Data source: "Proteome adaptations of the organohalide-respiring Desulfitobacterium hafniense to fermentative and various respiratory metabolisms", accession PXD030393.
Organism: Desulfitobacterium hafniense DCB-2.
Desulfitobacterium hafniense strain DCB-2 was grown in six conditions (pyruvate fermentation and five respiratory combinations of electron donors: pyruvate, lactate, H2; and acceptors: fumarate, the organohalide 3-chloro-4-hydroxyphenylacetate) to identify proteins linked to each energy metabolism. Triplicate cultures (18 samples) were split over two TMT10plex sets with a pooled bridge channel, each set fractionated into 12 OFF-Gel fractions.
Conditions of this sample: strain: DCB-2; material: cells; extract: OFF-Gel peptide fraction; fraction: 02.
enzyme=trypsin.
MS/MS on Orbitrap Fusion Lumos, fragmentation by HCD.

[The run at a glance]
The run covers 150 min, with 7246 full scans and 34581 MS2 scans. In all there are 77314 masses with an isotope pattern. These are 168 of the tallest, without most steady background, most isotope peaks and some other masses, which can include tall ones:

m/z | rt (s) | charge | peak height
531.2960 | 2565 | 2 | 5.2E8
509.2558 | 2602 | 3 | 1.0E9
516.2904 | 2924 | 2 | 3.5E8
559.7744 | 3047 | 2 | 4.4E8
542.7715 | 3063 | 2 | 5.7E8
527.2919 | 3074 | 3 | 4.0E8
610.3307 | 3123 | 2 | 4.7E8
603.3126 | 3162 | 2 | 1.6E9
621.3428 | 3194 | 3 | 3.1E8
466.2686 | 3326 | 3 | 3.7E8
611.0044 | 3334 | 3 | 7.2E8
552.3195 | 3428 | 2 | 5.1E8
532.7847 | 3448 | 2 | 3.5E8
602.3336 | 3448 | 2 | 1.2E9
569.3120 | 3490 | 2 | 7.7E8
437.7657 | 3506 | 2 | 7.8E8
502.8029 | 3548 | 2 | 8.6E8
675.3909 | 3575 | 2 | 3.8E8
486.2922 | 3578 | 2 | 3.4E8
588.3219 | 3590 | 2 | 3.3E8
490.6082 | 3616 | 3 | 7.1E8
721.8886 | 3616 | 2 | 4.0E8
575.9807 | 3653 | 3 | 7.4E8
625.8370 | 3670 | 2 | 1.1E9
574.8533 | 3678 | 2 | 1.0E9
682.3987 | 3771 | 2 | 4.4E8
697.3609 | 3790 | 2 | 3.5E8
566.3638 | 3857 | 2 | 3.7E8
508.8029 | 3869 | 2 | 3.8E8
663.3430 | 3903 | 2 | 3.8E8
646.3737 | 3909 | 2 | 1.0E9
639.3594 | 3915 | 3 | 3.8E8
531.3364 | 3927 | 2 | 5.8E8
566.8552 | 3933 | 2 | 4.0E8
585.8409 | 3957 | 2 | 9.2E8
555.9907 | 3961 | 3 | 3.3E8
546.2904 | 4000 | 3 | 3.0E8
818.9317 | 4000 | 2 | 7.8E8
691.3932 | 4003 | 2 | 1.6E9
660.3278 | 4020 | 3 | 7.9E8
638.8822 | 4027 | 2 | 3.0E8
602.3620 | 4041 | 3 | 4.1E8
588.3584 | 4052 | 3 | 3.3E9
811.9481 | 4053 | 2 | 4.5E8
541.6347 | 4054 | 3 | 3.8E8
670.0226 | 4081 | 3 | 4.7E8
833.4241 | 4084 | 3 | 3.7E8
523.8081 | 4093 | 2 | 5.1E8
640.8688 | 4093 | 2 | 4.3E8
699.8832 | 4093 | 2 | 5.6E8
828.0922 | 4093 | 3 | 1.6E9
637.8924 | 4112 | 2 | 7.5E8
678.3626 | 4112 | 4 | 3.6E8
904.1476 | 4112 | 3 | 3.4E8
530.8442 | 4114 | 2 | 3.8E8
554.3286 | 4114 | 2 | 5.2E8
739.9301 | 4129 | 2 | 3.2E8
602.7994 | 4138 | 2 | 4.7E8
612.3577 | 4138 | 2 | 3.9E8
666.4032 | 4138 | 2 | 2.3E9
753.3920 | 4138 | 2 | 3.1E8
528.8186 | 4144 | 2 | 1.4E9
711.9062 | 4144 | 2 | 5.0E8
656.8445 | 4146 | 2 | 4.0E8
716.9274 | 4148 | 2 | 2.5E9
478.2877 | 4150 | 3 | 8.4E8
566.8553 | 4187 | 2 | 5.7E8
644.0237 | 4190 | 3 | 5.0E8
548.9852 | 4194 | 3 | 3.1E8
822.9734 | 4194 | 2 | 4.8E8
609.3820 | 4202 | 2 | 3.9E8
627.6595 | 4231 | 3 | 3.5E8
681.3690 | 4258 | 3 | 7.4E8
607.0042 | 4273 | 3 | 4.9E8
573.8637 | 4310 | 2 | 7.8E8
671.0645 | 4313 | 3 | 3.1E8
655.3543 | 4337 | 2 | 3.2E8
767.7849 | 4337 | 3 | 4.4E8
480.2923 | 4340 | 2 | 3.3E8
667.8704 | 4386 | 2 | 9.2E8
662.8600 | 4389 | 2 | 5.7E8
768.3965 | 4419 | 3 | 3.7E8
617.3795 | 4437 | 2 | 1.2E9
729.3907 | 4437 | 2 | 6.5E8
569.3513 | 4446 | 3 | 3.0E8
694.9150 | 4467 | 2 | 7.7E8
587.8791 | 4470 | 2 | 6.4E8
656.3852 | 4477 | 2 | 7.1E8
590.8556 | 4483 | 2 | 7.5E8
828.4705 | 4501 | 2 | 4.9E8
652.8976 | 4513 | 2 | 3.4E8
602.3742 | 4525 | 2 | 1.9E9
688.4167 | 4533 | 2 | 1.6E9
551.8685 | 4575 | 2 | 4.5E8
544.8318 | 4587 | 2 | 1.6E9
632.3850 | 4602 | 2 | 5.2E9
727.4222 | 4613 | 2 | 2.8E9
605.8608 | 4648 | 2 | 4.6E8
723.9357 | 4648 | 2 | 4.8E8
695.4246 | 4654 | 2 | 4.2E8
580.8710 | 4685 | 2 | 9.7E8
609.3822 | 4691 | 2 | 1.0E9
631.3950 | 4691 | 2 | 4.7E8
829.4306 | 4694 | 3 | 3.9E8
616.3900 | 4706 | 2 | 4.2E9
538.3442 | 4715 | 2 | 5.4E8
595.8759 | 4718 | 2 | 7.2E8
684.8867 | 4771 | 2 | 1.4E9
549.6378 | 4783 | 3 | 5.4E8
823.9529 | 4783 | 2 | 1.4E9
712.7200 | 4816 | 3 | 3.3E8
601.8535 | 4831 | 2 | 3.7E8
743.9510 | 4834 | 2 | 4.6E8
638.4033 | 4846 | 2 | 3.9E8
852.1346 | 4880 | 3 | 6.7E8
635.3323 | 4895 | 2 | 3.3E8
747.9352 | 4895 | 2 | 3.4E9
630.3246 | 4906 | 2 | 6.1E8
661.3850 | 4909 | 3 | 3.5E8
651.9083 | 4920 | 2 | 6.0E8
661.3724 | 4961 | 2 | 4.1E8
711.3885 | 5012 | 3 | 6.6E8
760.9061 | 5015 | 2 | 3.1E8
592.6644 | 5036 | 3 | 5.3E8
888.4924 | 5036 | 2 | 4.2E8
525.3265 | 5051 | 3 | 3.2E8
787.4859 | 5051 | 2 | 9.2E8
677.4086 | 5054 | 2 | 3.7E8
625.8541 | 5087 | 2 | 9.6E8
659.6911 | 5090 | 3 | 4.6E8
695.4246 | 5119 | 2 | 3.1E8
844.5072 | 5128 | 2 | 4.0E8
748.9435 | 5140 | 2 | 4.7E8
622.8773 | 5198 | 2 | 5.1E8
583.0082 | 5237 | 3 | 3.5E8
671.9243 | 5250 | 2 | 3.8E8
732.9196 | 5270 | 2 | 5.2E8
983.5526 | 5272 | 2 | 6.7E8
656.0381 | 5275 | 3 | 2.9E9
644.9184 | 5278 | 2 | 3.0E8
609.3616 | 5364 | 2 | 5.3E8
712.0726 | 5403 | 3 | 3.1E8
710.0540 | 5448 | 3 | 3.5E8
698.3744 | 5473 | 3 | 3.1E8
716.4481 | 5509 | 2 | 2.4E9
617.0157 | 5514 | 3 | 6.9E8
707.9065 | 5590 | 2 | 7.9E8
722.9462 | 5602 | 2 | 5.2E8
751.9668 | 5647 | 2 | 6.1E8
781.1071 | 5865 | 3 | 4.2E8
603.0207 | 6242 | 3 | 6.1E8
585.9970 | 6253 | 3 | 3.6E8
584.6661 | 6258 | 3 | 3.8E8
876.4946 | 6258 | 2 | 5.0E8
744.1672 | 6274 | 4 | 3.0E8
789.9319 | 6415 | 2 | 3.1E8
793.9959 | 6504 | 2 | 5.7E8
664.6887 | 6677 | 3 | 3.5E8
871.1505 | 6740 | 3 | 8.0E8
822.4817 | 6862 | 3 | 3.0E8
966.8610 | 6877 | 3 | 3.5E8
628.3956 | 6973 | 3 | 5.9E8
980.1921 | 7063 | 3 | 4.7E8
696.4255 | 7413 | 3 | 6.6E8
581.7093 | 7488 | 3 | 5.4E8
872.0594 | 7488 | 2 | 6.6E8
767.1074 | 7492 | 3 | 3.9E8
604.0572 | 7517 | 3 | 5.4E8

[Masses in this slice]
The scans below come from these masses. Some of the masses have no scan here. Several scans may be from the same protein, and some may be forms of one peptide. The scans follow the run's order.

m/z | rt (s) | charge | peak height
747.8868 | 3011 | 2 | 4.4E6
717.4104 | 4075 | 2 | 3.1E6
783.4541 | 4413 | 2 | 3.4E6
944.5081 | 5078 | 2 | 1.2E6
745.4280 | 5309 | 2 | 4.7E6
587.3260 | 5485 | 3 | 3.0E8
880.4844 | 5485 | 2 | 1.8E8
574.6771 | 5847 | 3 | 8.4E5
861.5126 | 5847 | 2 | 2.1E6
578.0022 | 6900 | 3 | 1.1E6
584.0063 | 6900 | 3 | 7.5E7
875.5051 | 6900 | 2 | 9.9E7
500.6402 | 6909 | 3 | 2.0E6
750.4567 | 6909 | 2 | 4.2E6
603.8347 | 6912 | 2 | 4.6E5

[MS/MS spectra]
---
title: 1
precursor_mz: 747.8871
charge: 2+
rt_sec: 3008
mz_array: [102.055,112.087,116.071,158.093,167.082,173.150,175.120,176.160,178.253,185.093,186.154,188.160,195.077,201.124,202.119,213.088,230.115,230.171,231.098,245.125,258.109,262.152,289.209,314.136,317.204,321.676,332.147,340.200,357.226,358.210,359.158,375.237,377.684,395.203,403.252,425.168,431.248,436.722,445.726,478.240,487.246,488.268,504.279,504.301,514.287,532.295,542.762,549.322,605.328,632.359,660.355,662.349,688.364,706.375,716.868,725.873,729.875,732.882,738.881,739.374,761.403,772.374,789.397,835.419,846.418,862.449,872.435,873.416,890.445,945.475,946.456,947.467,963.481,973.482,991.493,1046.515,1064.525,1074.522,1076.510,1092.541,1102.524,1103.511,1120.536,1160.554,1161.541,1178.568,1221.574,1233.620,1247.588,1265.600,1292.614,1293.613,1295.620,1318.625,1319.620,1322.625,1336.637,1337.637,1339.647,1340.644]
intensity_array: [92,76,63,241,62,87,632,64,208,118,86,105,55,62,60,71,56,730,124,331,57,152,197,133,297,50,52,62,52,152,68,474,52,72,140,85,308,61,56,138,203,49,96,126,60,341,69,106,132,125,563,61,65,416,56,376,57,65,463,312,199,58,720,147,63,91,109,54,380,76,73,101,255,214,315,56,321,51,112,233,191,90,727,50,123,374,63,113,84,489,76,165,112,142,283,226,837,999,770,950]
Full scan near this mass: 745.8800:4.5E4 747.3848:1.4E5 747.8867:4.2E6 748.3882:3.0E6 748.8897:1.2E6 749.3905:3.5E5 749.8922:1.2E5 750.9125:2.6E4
Top hit: (tmt)-SNTQETTELSR 99%
Source protein: Iron-containing alcohol dehydrogenase (Dhaf_2180, B8FSK3)
Assignments: 175.120 y1; 262.152 y2; 375.237 y3; 504.279 y4; 605.328 y5; 706.375 y6; 835.419 y7; 963.481 y8; 1064.525 y9; 1178.568 y10; 317.204 b1; 431.248 b2; 532.295 b3; 660.355 b4; 789.397 b5; 890.445 b6; 991.493 b7; 1120.536 b8; 1233.620 b9; 158.093 y1-NH3; 245.125 y2-NH3; 357.226 y3-H2O; 358.210 y3-NH3; 688.364 y6-H2O; 945.475 y8-H2O; 946.456 y8-NH3; 1046.515 y9-H2O; 1160.554 y10-H2O; 1161.541 y10-NH3; 514.287 b3-H2O; 772.374 b5-NH3; 872.435 b6-H2O; 873.416 b6-NH3; 973.482 b7-H2O; 1102.524 b8-H2O; 1103.511 b8-NH3; 289.209 a1; 403.252 a2; 504.301 a3; 632.359 a4; 761.403 a5; 862.449 a6; 1092.541 a8; 738.881 p-H2O²⁺; 739.374 p-NH3²⁺; 201.124 internal-LS; 202.119 internal-TQ-CO; 213.088 internal-ET-H2O; 230.115 internal-TQ; 231.098 internal-ET; 258.109 internal-QE; 314.136 internal-ETT-H2O; 332.147 internal-ETT; 359.158 internal-TQE; 102.055 imm. E; 112.087 imm. R-NH3; 230.171 whole tag

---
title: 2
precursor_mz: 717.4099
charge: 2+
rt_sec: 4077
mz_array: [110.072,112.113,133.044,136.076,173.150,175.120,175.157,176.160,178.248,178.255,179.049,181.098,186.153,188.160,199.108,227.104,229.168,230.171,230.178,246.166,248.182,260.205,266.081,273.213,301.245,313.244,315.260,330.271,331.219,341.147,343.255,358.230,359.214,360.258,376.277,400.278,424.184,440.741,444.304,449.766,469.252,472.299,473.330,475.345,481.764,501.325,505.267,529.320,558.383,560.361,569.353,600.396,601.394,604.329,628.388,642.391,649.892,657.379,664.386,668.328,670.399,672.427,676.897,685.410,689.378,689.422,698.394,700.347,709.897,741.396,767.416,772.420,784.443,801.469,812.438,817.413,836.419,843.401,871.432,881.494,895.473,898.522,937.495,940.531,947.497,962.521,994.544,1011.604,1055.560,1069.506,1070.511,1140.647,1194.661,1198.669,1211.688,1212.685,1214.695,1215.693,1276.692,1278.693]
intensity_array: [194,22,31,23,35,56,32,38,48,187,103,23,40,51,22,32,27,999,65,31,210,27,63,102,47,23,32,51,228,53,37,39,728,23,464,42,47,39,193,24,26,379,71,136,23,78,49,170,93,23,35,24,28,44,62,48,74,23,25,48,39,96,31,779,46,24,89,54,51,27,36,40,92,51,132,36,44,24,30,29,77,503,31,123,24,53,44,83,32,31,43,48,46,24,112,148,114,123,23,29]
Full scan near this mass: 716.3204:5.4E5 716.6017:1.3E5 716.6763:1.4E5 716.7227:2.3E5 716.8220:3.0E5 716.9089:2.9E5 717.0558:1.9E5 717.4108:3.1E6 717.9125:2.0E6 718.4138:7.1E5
Top hit: (tmt)-ELPENM(ox)VK(tmt) 90%
Source protein: Pyridoxamine 5'-phosphate oxidase-related FMN-binding (Dhaf_2326, B8FTC3)
Assignments: 376.277 y1; 475.345 y2; 962.521 y6; 481.764 y6²⁺; 359.214 b1; 472.299 b2; 569.353 b3; 698.394 b4; 812.438 b5; 558.383 y3-CH4SO; 672.427 y4-CH4SO; 801.469 y5-CH4SO; 898.522 y6-CH4SO; 449.766 y6-CH4SO²⁺; 1011.604 y7-CH4SO; 895.473 b6-CH4SO; 994.544 b7-CH4SO; 331.219 a1; 444.304 a2; 670.399 a4; 784.443 a5; 685.410 p-CH4SO²⁺; 341.147 internal-PEN; 230.171 whole tag

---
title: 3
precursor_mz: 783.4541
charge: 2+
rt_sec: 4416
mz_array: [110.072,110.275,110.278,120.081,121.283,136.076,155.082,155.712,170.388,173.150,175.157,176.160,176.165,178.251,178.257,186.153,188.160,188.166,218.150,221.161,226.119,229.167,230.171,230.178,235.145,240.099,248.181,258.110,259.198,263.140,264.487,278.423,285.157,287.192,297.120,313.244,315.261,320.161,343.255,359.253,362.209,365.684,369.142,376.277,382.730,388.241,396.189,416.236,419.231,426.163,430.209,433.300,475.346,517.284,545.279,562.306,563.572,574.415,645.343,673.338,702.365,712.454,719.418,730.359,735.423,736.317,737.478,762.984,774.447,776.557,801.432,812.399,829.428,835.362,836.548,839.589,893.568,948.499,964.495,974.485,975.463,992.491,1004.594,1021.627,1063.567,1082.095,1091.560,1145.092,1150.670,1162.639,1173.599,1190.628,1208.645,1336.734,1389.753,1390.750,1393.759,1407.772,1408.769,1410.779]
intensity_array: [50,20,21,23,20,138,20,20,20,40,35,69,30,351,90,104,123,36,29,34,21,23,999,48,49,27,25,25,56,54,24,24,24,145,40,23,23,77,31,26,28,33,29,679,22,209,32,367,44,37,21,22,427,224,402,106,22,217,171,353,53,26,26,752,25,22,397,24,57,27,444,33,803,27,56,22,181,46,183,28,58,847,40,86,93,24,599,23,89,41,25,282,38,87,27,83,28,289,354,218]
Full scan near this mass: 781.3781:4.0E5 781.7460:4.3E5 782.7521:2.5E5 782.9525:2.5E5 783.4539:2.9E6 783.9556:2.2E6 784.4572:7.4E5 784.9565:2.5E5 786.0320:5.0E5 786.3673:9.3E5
Top hit: (tmt)-GEEQGVYVVK(tmt) 99%
Source protein: RND related barrel-sandwich hybrid domain-containing protein (Dhaf_4048, B8FT42)
Assignments: 376.277 y1; 475.346 y2; 574.415 y3; 737.478 y4; 836.548 y5; 893.568 y6; 1021.627 y7; 1150.670 y8; 287.192 b1; 416.236 b2; 545.279 b3; 673.338 b4; 730.359 b5; 829.428 b6; 992.491 b7; 1091.560 b8; 1190.628 b9; 359.253 y1-NH3; 1004.594 y7-NH3; 812.399 b6-NH3; 974.485 b7-H2O; 975.463 b7-NH3; 1173.599 b9-NH3; 259.198 a1; 388.241 a2; 517.284 a3; 645.343 a4; 702.365 a5; 801.432 a6; 964.495 a7; 1063.567 a8; 1162.639 a9; 774.447 p-H2O²⁺; 235.145 internal-VY-CO; 240.099 internal-EQ-H2O; 258.110 internal-EQ; 263.140 internal-VY; 285.157 internal-QGV; 320.161 internal-GVY; 362.209 internal-VYV; 419.231 internal-GVYV; 136.076 imm. Y; 230.171 whole tag

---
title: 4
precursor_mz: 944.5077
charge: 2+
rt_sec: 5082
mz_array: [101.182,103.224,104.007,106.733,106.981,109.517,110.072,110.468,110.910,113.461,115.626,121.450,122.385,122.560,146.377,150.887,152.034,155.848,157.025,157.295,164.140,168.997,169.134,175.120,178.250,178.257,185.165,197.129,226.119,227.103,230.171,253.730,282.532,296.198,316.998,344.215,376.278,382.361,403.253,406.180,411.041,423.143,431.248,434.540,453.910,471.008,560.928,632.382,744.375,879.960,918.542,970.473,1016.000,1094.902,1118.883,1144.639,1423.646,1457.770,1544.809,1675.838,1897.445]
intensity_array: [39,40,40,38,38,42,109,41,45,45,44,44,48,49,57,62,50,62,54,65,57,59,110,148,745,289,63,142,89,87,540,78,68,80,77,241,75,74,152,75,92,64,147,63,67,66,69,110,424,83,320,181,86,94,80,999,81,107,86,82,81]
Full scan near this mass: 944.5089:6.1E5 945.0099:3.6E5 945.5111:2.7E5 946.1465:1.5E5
Top hit: (tmt)-NSPTDPEPVVLATYR 75% or something unlisted 25%
Source protein: Prepilin-type N-terminal cleavage/methylation domain-containing protein (Dhaf_3552, B8FQA9), if the peptide is right
Assignments: 175.120 y1; 918.542 y8; 1144.639 y10; 1457.770 y13; 1544.809 y14; 344.215 b1; 431.248 b2; 744.375 b5; 970.473 b7; 403.253 a2; 296.198 internal-PVV; 230.171 whole tag

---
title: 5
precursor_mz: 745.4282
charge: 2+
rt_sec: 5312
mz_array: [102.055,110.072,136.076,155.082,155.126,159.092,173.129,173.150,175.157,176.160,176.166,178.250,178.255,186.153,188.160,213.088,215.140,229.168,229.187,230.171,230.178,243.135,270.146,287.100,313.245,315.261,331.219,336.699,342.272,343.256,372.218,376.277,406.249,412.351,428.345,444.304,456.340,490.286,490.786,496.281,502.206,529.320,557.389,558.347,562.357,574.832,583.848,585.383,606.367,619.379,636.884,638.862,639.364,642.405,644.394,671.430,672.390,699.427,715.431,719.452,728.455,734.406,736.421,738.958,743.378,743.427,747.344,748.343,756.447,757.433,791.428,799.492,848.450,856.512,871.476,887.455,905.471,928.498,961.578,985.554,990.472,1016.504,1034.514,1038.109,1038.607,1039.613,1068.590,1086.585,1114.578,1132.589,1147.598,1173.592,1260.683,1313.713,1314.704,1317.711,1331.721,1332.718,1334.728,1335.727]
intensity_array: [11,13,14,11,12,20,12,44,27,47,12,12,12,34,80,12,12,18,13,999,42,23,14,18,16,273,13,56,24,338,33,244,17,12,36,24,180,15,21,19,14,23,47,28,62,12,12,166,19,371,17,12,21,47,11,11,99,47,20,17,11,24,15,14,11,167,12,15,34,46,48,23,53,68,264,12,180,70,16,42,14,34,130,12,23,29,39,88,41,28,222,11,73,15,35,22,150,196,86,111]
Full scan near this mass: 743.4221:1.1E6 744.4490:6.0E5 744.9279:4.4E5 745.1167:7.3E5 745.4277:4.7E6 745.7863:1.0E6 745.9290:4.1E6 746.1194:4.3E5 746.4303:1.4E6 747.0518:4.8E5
Top hit: (tmt)-ILEGGGDGWK(tmt) 99%
Source protein: Rhodanese domain protein (Dhaf_3866, B8FS94)
Assignments: 376.277 y1; 562.357 y2; 619.379 y3; 734.406 y4; 791.428 y5; 848.450 y6; 905.471 y7; 1034.514 y8; 1147.598 y9; 343.256 b1; 456.340 b2; 585.383 b3; 642.405 b4; 699.427 b5; 756.447 b6; 871.476 b7; 928.498 b8; 1114.578 b9; 887.455 y7-H2O; 1016.504 y8-H2O; 315.261 a1; 428.345 a2; 557.389 a3; 671.430 a5; 728.455 a6; 1086.585 a9; 736.421 p-H2O²⁺; 215.140 internal-LE-CO; 243.135 internal-LE; 287.100 internal-GGGD; 102.055 imm. E; 159.092 imm. W; 230.171 whole tag

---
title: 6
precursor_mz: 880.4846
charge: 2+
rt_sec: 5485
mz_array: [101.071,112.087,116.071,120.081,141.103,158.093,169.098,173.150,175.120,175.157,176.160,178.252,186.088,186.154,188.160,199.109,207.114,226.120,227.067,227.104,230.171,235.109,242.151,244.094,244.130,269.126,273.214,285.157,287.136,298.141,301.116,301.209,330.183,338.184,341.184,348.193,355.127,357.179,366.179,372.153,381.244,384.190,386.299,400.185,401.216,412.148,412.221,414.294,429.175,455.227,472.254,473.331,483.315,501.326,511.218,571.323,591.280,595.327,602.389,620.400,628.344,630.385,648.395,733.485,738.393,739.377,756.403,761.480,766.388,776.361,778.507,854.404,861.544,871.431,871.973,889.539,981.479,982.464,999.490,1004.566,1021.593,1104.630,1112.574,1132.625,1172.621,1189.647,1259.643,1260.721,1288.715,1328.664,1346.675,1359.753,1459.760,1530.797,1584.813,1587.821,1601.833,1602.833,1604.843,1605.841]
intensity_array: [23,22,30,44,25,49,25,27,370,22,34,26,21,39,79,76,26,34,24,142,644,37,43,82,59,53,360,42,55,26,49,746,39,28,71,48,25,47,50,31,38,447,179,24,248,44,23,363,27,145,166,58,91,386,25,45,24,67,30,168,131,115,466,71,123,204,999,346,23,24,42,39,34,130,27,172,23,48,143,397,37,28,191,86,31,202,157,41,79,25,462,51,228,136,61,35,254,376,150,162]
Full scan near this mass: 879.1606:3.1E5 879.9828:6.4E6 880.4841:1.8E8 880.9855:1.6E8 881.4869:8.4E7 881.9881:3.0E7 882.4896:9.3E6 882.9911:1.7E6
Top hit: (tmt)-AISFLQDQGVAPER 99%
Source protein: Rhodanese domain protein (Dhaf_3866, B8FS94)
Assignments: 175.120 y1; 401.216 y3; 472.254 y4; 571.323 y5; 628.344 y6; 756.403 y7; 871.431 y8; 999.490 y9; 1112.574 y10; 1259.643 y11; 1346.675 y12; 1459.760 y13; 301.209 b1; 414.294 b2; 501.326 b3; 648.395 b4; 761.480 b5; 889.539 b6; 1004.566 b7; 1132.625 b8; 1189.647 b9; 1288.715 b10; 1359.753 b11; 158.093 y1-NH3; 287.136 y2-NH3; 384.190 y3-NH3; 455.227 y4-NH3; 738.393 y7-H2O; 739.377 y7-NH3; 854.404 y8-NH3; 981.479 y9-H2O; 982.464 y9-NH3; 1328.664 y12-H2O; 483.315 b3-H2O; 630.385 b4-H2O; 1172.621 b9-NH3; 273.214 a1; 386.299 a2; 473.331 a3; 620.400 a4; 733.485 a5; 861.544 a6; 1104.630 a8; 1260.721 a10; 871.973 p-NH3²⁺; 141.103 internal-AP-CO; 169.098 internal-AP; 186.088 internal-QG; 199.109 internal-PE-CO; 207.114 internal-SF-CO; 227.104 internal-PE; 235.109 internal-SF; 242.151 internal-LQ; 244.094 internal-QD; 285.157 internal-QGV; 298.141 internal-APE; 301.116 internal-DQG; 330.183 internal-ISF-H2O; 348.193 internal-ISF; 357.179 internal-LQD; 372.153 internal-QDQ; 400.185 internal-DQGV; 429.175 internal-QDQG; 101.071 imm. Q; 112.087 imm. R-NH3; 120.081 imm. F; 230.171 whole tag

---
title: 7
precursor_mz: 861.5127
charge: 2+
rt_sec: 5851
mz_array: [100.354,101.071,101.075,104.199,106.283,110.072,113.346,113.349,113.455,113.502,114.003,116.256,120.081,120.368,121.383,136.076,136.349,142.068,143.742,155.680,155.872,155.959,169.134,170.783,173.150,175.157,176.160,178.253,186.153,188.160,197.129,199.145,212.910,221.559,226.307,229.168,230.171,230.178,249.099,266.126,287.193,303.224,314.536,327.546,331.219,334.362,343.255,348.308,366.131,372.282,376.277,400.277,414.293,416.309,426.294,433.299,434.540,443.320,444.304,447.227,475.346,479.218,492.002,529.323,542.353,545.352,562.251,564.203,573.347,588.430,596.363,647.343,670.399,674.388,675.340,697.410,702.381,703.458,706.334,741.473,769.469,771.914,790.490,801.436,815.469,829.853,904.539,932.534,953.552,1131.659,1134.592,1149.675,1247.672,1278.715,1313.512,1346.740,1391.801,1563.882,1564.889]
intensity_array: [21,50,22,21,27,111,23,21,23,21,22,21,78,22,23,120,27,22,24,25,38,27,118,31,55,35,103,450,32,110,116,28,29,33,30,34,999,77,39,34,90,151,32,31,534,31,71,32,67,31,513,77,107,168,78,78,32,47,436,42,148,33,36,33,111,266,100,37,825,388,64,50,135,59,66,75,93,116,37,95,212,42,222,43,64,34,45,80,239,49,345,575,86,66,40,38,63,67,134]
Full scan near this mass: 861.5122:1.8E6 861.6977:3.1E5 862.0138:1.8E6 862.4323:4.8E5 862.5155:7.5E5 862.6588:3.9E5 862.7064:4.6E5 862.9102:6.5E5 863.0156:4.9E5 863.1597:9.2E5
Top hit: (tmt)-TLEPVYSDLVK(tmt) 99%
Source protein: Methicillin resistance protein (Dhaf_4843, B8FZ86)
Assignments: 376.277 y1; 475.346 y2; 588.430 y3; 703.458 y4; 790.490 y5; 953.552 y6; 1149.675 y8; 1278.715 y9; 1391.801 y10; 331.219 b1; 444.304 b2; 573.347 b3; 670.399 b4; 769.469 b5; 932.534 b6; 1134.592 b8; 1247.672 b9; 1346.740 b10; 1131.659 y8-H2O; 426.294 b2-H2O; 303.224 a1; 416.309 a2; 545.352 a3; 741.473 a5; 904.539 a6; 169.134 internal-PV-CO; 197.129 internal-PV; 366.131 internal-YSD; 447.227 internal-PVYS; 479.218 internal-YSDL; 562.251 internal-PVYSD; 675.340 internal-PVYSDL; 136.076 imm. Y; 230.171 whole tag

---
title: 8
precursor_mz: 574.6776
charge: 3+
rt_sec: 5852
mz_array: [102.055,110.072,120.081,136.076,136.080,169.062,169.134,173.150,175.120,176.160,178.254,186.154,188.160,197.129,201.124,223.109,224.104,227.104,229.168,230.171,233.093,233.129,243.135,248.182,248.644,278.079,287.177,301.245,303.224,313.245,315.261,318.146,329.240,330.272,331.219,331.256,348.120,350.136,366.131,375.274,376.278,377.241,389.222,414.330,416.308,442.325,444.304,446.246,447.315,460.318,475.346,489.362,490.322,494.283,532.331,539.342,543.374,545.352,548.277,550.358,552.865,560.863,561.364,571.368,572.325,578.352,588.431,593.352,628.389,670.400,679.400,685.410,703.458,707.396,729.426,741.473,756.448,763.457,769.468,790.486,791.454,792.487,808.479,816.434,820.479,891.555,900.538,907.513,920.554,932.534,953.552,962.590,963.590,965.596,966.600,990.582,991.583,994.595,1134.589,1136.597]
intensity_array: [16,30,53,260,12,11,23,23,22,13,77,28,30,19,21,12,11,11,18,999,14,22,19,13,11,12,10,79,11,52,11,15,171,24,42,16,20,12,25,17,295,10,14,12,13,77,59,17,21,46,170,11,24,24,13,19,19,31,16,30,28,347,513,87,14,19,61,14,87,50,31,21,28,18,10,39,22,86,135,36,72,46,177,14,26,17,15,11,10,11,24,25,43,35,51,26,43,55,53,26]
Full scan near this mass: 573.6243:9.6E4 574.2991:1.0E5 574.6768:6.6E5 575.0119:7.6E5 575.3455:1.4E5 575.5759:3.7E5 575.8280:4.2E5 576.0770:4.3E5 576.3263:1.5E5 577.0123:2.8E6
The same neutral mass as scan 7, in a different charge state and at about the same time. Recurring here: that scan's b6, b8, y1, y2, y3, y4, y5 and y6.
Top hit: (tmt)-TLEPVYSDLVK(tmt) 99%
Source protein: Methicillin resistance protein (Dhaf_4843, B8FZ86)
Assignments: 376.278 y1; 475.346 y2; 588.431 y3; 703.458 y4; 790.486 y5; 953.552 y6; 331.219 b1; 444.304 b2; 670.400 b4; 769.468 b5; 932.534 b6; 1134.589 b8; 303.224 a1; 416.308 a2; 545.352 a3; 741.473 a5; 348.120 internal-YSD-H2O; 366.131 internal-YSD; 102.055 imm. E; 136.076 imm. Y; 230.171 whole tag

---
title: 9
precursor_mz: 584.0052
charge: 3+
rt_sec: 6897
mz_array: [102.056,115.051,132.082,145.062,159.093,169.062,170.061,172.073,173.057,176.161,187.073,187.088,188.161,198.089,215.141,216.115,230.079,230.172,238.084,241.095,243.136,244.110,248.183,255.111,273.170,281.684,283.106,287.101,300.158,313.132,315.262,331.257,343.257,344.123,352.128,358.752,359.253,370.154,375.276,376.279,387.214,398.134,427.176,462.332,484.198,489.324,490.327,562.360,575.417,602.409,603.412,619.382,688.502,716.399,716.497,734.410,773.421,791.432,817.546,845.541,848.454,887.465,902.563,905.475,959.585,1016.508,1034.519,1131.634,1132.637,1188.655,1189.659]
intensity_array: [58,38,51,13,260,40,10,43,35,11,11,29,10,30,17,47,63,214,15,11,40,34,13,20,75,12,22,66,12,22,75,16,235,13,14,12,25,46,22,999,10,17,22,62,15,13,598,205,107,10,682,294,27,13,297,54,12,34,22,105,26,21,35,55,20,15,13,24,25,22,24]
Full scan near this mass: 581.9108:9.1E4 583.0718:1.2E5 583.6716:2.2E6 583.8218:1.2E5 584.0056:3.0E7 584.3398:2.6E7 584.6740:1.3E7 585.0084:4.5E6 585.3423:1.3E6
Against scan 5, the neutral mass is about 260.15 Da heavier. The peaks in common include that scan's y1, y2, y3, y4, y5, y6, y7 and y8. Moved by the same mass: scan 5's b2 to 716.497 (b4 here), b3 to 845.541 (b5 here), b4 to 902.563 (b6 here), b5 to 959.585 (b7 here), b7 to 1131.634 (b9 here).
Top hit: (tmt)-LFILEGGGDGWK(tmt) 99%
Source protein: Rhodanese domain protein (Dhaf_3866, B8FS94)
Assignments: 376.279 y1; 562.360 y2; 281.684 y2²⁺; 619.382 y3; 734.410 y4; 791.432 y5; 848.454 y6; 905.475 y7; 1034.519 y8; 343.257 b1; 490.327 b2; 603.412 b3; 716.497 b4; 845.541 b5; 902.563 b6; 959.585 b7; 1131.634 b9; 1188.655 b10; 359.253 y1-NH3; 273.170 y2-NH3²⁺; 716.399 y4-H2O; 773.421 y5-H2O; 387.214 y5-H2O²⁺; 887.465 y7-H2O; 1016.508 y8-H2O; 315.262 a1; 462.332 a2; 575.417 a3; 688.502 a4; 817.546 a5; 115.051 internal-GG; 145.062 internal-GD-CO; 169.062 internal-EG-H2O; 172.073 internal-GGG; 173.057 internal-GD; 187.073 internal-EG; 215.141 internal-LE-CO; 216.115 internal-GW-CO; 230.079 internal-GGD; 243.136 internal-LE; 244.110 internal-GW; 287.101 internal-GGGD; 300.158 internal-LEG; 102.056 imm. E; 159.093 imm. W; 230.172 whole tag; 1132.637 b9+i; 1189.659 b10+i

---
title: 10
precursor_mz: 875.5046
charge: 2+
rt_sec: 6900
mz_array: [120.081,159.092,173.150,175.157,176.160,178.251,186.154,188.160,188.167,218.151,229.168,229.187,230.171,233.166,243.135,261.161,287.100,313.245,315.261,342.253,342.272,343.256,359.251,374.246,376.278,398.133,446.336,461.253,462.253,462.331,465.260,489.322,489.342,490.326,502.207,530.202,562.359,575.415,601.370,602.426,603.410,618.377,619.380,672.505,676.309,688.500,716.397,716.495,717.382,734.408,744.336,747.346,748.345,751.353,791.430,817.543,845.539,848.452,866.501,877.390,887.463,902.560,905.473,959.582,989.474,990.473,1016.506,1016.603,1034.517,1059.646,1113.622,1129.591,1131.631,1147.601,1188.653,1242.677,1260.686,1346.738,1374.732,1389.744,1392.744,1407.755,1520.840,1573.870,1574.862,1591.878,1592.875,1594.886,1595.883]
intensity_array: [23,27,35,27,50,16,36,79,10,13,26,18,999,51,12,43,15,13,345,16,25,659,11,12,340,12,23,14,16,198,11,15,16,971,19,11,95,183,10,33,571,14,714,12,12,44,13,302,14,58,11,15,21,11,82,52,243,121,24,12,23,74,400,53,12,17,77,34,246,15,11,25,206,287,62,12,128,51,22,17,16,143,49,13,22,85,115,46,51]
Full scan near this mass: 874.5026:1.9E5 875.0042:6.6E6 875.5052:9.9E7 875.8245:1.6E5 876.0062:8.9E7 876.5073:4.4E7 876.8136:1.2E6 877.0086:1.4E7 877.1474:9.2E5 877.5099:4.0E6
Same neutral mass as scan 9, in a different charge state and at about the same time. Recurring here: that scan's y1, y2, y3, y4, y5, y6, y7 and y8.
Top hit: (tmt)-LFILEGGGDGWK(tmt) 99%
Source protein: Rhodanese domain protein (Dhaf_3866, B8FS94)
Assignments: 376.278 y1; 562.359 y2; 619.380 y3; 734.408 y4; 791.430 y5; 848.452 y6; 905.473 y7; 1034.517 y8; 1147.601 y9; 1260.686 y10; 1407.755 y11; 343.256 b1; 490.326 b2; 603.410 b3; 716.495 b4; 845.539 b5; 902.560 b6; 959.582 b7; 1016.603 b8; 1131.631 b9; 1188.653 b10; 1374.732 b11; 359.251 y1-NH3; 601.370 y3-H2O; 716.397 y4-H2O; 717.382 y4-NH3; 887.463 y7-H2O; 1016.506 y8-H2O; 1129.591 y9-H2O; 1242.677 y10-H2O; 1389.744 y11-H2O; 1113.622 b9-H2O; 315.261 a1; 462.331 a2; 575.415 a3; 688.500 a4; 817.543 a5; 1346.738 a11; 866.501 p-H2O²⁺; 233.166 internal-FI-CO; 243.135 internal-LE; 261.161 internal-FI; 287.100 internal-GGGD; 374.246 internal-FIL; 120.081 imm. F; 159.092 imm. W; 230.171 whole tag

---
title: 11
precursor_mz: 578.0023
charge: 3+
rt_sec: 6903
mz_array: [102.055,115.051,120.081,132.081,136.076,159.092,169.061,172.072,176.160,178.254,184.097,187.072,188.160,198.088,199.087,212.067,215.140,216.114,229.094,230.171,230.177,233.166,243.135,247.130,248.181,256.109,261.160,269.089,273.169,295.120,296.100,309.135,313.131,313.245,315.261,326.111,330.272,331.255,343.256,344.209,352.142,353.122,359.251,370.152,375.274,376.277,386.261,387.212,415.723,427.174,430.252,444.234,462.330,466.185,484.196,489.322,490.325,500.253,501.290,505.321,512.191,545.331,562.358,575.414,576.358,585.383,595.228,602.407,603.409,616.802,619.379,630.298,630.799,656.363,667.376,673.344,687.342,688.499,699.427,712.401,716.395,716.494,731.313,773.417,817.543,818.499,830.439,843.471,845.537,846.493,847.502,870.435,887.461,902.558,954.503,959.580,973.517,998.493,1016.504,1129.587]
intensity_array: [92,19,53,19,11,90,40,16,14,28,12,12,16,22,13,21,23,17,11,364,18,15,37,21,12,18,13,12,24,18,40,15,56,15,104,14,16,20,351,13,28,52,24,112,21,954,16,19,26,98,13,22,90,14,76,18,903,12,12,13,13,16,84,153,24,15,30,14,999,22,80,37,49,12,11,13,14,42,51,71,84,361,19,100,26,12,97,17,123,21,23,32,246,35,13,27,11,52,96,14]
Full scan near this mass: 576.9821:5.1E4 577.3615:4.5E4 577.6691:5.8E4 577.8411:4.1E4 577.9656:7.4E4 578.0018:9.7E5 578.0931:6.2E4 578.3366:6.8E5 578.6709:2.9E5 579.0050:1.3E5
Compared with scan 9, this peptide measures about 18.01 Da lighter. Shared peaks include that scan's b3, b4, b5, b6, b7, y1, y2 and y3. Shifted by that mass: that scan's y4 to 716.395, y5 to 773.417, y6 to 830.439, y7 to 887.461, y8 to 1016.504.
Top hit: (tmt)-LFILEGGGD(-h2o)GWK(tmt) 90%
Source protein: Rhodanese domain protein (Dhaf_3866, B8FS94)
Assignments: 376.277 y1; 562.358 y2; 619.379 y3; 716.395 y4; 773.417 y5; 387.212 y5²⁺; 830.439 y6; 415.723 y6²⁺; 887.461 y7; 444.234 y7²⁺; 1016.504 y8; 1129.587 y9; 343.256 b1; 490.325 b2; 603.409 b3; 716.494 b4; 845.537 b5; 902.558 b6; 959.580 b7; 359.251 y1-NH3; 545.331 y2-NH3; 273.169 y2-NH3²⁺; 870.435 y7-NH3; 998.493 y8-H2O; 315.261 a1; 462.330 a2; 575.414 a3; 688.499 a4; 817.543 a5; 115.051 internal-GG; 169.061 internal-EG-H2O; 172.072 internal-GGG; 187.072 internal-EG; 212.067 internal-GGD(-h2o); 215.140 internal-LE-CO; 233.166 internal-FI-CO; 243.135 internal-LE; 261.160 internal-FI; 269.089 internal-GGGD(-h2o); 102.055 imm. E; 120.081 imm. F; 159.092 imm. W; 230.171 whole tag

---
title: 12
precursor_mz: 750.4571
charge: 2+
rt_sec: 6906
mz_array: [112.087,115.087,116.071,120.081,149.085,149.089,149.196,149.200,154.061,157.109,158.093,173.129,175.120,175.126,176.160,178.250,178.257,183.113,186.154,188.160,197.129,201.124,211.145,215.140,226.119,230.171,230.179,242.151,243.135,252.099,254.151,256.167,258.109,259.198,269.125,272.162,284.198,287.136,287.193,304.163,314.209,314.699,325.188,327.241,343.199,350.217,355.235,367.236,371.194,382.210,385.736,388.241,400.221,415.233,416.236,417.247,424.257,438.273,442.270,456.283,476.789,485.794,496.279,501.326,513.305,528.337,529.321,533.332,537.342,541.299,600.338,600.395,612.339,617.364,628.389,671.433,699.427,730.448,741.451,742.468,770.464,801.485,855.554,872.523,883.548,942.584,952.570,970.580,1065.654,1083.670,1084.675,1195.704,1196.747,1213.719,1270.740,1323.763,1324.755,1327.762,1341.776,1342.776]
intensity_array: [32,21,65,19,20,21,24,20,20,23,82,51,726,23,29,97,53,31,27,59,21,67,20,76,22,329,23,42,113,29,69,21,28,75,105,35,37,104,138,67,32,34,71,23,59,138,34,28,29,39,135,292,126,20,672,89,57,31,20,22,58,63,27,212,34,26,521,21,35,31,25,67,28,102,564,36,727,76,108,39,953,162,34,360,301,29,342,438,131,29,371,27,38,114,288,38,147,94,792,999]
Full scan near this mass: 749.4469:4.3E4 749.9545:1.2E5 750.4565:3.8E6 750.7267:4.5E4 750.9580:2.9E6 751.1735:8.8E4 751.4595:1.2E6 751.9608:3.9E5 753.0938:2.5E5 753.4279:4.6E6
Top hit: (tmt)-GEIVAAISILER 99%
Source protein: Methicillin resistance protein (Dhaf_4843, B8FZ86)
Assignments: 175.120 y1; 304.163 y2; 417.247 y3; 617.364 y5; 730.448 y6; 801.485 y7; 872.523 y8; 1084.675 y10; 1213.719 y11; 287.193 b1; 416.236 b2; 529.321 b3; 628.389 b4; 699.427 b5; 770.464 b6; 883.548 b7; 970.580 b8; 1083.670 b9; 1196.747 b10; 157.109 y1-H2O; 158.093 y1-NH3; 287.136 y2-NH3; 400.221 y3-NH3; 513.305 y4-NH3; 600.338 y5-NH3; 1195.704 y11-H2O; 952.570 b8-H2O; 1065.654 b9-H2O; 259.198 a1; 388.241 a2; 501.326 a3; 600.395 a4; 671.433 a5; 742.468 a6; 855.554 a7; 942.584 a8; 741.451 p-H2O²⁺; 173.129 internal-IS-CO; 183.113 internal-IS-H2O; 201.124 internal-IS; 215.140 internal-EI-CO; 242.151 internal-VAA; 243.135 internal-EI; 254.151 internal-AIS-H2O; 256.167 internal-AAI; 272.162 internal-AIS; 284.198 internal-IVA; 314.209 internal-ISI; 343.199 internal-AAIS; 355.235 internal-IVAA; 112.087 imm. R-NH3; 230.171 whole tag

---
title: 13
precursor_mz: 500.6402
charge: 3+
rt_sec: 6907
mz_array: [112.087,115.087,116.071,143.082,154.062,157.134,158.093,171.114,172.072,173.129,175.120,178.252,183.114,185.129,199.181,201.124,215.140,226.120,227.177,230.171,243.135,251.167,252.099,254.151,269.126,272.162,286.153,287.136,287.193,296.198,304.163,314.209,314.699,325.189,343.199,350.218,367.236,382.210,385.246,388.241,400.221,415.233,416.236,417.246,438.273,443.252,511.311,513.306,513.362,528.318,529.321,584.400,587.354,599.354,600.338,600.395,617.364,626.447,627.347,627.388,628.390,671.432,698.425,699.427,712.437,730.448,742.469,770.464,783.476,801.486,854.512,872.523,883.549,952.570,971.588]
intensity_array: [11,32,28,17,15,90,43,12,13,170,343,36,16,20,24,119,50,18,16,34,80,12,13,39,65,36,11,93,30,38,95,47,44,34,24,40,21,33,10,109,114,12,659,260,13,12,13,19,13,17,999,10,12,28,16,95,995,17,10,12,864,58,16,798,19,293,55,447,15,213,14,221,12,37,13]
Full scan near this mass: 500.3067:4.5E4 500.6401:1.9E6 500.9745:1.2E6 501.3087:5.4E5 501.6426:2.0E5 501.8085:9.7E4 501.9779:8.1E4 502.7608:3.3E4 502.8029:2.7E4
Same neutral mass as scan 12, in a different charge state and at about the same time. Recurring here: that scan's b7, y1, y2, y3, y5, y6, y7 and y8.
Top hit: (tmt)-GEIVAAISILER 99%
Source protein: Methicillin resistance protein (Dhaf_4843, B8FZ86)
Assignments: 175.120 y1; 304.163 y2; 417.246 y3; 617.364 y5; 730.448 y6; 801.486 y7; 872.523 y8; 971.588 y9; 287.193 b1; 416.236 b2; 529.321 b3; 628.390 b4; 699.427 b5; 770.464 b6; 883.549 b7; 158.093 y1-NH3; 286.153 y2-H2O; 287.136 y2-NH3; 400.221 y3-NH3; 513.306 y4-NH3; 599.354 y5-H2O; 600.338 y5-NH3; 712.437 y6-H2O; 783.476 y7-H2O; 854.512 y8-H2O; 511.311 b3-H2O; 952.570 b8-H2O; 388.241 a2; 600.395 a4; 671.432 a5; 742.469 a6; 115.087 internal-AA-CO; 143.082 internal-AA; 157.134 internal-AI-CO; 171.114 internal-VA; 173.129 internal-IS-CO; 183.114 internal-IS-H2O; 185.129 internal-AI; 199.181 internal-IL-CO; 201.124 internal-IS; 215.140 internal-EI-CO; 227.177 internal-IL; 243.135 internal-EI; 254.151 internal-AIS-H2O; 272.162 internal-AIS; 296.198 internal-ISI-H2O; 314.209 internal-ISI; 343.199 internal-AAIS; 385.246 internal-AISI; 443.252 internal-SILE; 112.087 imm. R-NH3; 230.171 whole tag

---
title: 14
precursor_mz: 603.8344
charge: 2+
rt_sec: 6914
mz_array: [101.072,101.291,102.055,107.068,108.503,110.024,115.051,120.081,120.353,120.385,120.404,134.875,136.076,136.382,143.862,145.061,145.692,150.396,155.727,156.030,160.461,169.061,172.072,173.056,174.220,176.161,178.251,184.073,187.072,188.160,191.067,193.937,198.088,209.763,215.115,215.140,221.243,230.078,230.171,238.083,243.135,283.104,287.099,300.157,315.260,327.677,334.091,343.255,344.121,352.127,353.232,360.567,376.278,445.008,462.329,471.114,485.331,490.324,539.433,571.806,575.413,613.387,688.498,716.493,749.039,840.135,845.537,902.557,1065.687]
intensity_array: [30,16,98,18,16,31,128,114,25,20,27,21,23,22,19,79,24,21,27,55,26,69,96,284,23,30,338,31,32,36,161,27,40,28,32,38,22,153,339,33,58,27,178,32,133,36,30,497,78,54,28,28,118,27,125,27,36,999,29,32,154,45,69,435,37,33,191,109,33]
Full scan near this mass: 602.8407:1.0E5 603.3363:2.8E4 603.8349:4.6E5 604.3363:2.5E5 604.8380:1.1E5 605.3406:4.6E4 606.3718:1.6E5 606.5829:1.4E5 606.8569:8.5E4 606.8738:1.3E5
Relative to scan 9, the neutral mass is about 543.34 Da lighter. The peaks in common include that scan's b1, b2, b4, b5 and b6. Shifted by that mass: scan 9's y4 to 191.067 (y2 here).
Top hit: (tmt)-LFILEGGGDG 99%
Source protein: Rhodanese domain protein (Dhaf_3866, B8FS94)
Assignments: 191.067 y2; 343.255 b1; 490.324 b2; 716.493 b4; 845.537 b5; 902.557 b6; 173.056 y2-H2O; 230.078 y3-H2O; 287.099 y4-H2O; 344.121 y5-H2O; 315.260 a1; 462.329 a2; 575.413 a3; 688.498 a4; 115.051 internal-GG; 169.061 internal-EG-H2O; 172.072 internal-GGG; 187.072 internal-EG; 215.140 internal-LE-CO; 243.135 internal-LE; 300.157 internal-LEG; 102.055 imm. E; 120.081 imm. F; 230.171 whole tag

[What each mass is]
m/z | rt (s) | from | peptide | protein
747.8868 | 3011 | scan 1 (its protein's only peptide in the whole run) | (tmt)-SNTQETTELSR | Iron-containing alcohol dehydrogenase (B8FSK3) (rests on one peptide)
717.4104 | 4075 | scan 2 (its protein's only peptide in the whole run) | (tmt)-ELPENM(ox)VK(tmt) | Pyridoxamine 5'-phosphate oxidase-related FMN-binding (B8FTC3) (rests on one peptide)
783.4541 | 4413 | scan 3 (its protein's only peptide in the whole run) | (tmt)-GEEQGVYVVK(tmt) | RND related barrel-sandwich hybrid domain-containing protein (B8FT42) (rests on one peptide)
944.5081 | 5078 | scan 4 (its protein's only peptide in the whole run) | (tmt)-NSPTDPEPVVLATYR (uncertain) | Prepilin-type N-terminal cleavage/methylation domain-containing protein (B8FQA9), if the peptide is right (rests on one peptide)
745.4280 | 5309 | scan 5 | (tmt)-ILEGGGDGWK(tmt) | Rhodanese domain protein (B8FS94)
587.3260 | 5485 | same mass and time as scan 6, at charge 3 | (tmt)-AISFLQDQGVAPER | Rhodanese domain protein (B8FS94)
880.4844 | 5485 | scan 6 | (tmt)-AISFLQDQGVAPER | Rhodanese domain protein (B8FS94)
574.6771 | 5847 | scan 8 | (tmt)-TLEPVYSDLVK(tmt) | Methicillin resistance protein (B8FZ86)
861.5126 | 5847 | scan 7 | (tmt)-TLEPVYSDLVK(tmt) | Methicillin resistance protein (B8FZ86)
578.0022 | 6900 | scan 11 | (tmt)-LFILEGGGD(-h2o)GWK(tmt) | Rhodanese domain protein (B8FS94)
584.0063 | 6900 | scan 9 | (tmt)-LFILEGGGDGWK(tmt) | Rhodanese domain protein (B8FS94)
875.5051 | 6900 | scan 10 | (tmt)-LFILEGGGDGWK(tmt) | Rhodanese domain protein (B8FS94)
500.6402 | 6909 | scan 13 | (tmt)-GEIVAAISILER | Methicillin resistance protein (B8FZ86)
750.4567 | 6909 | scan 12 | (tmt)-GEIVAAISILER | Methicillin resistance protein (B8FZ86)
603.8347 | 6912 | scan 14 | (tmt)-LFILEGGGDG | Rhodanese domain protein (B8FS94)

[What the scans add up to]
- Scans 5, 6, 9, 10, 11 and 14: 4 peptides of Rhodanese domain protein (Dhaf_3866, B8FS94). These scans cover residues 126-151 of its 166 residues.
- Scans 7, 8, 12 and 13: 2 peptides of Methicillin resistance protein (Dhaf_4843, B8FZ86). These scans cover residues 54-65 and 338-348 of its 360 residues.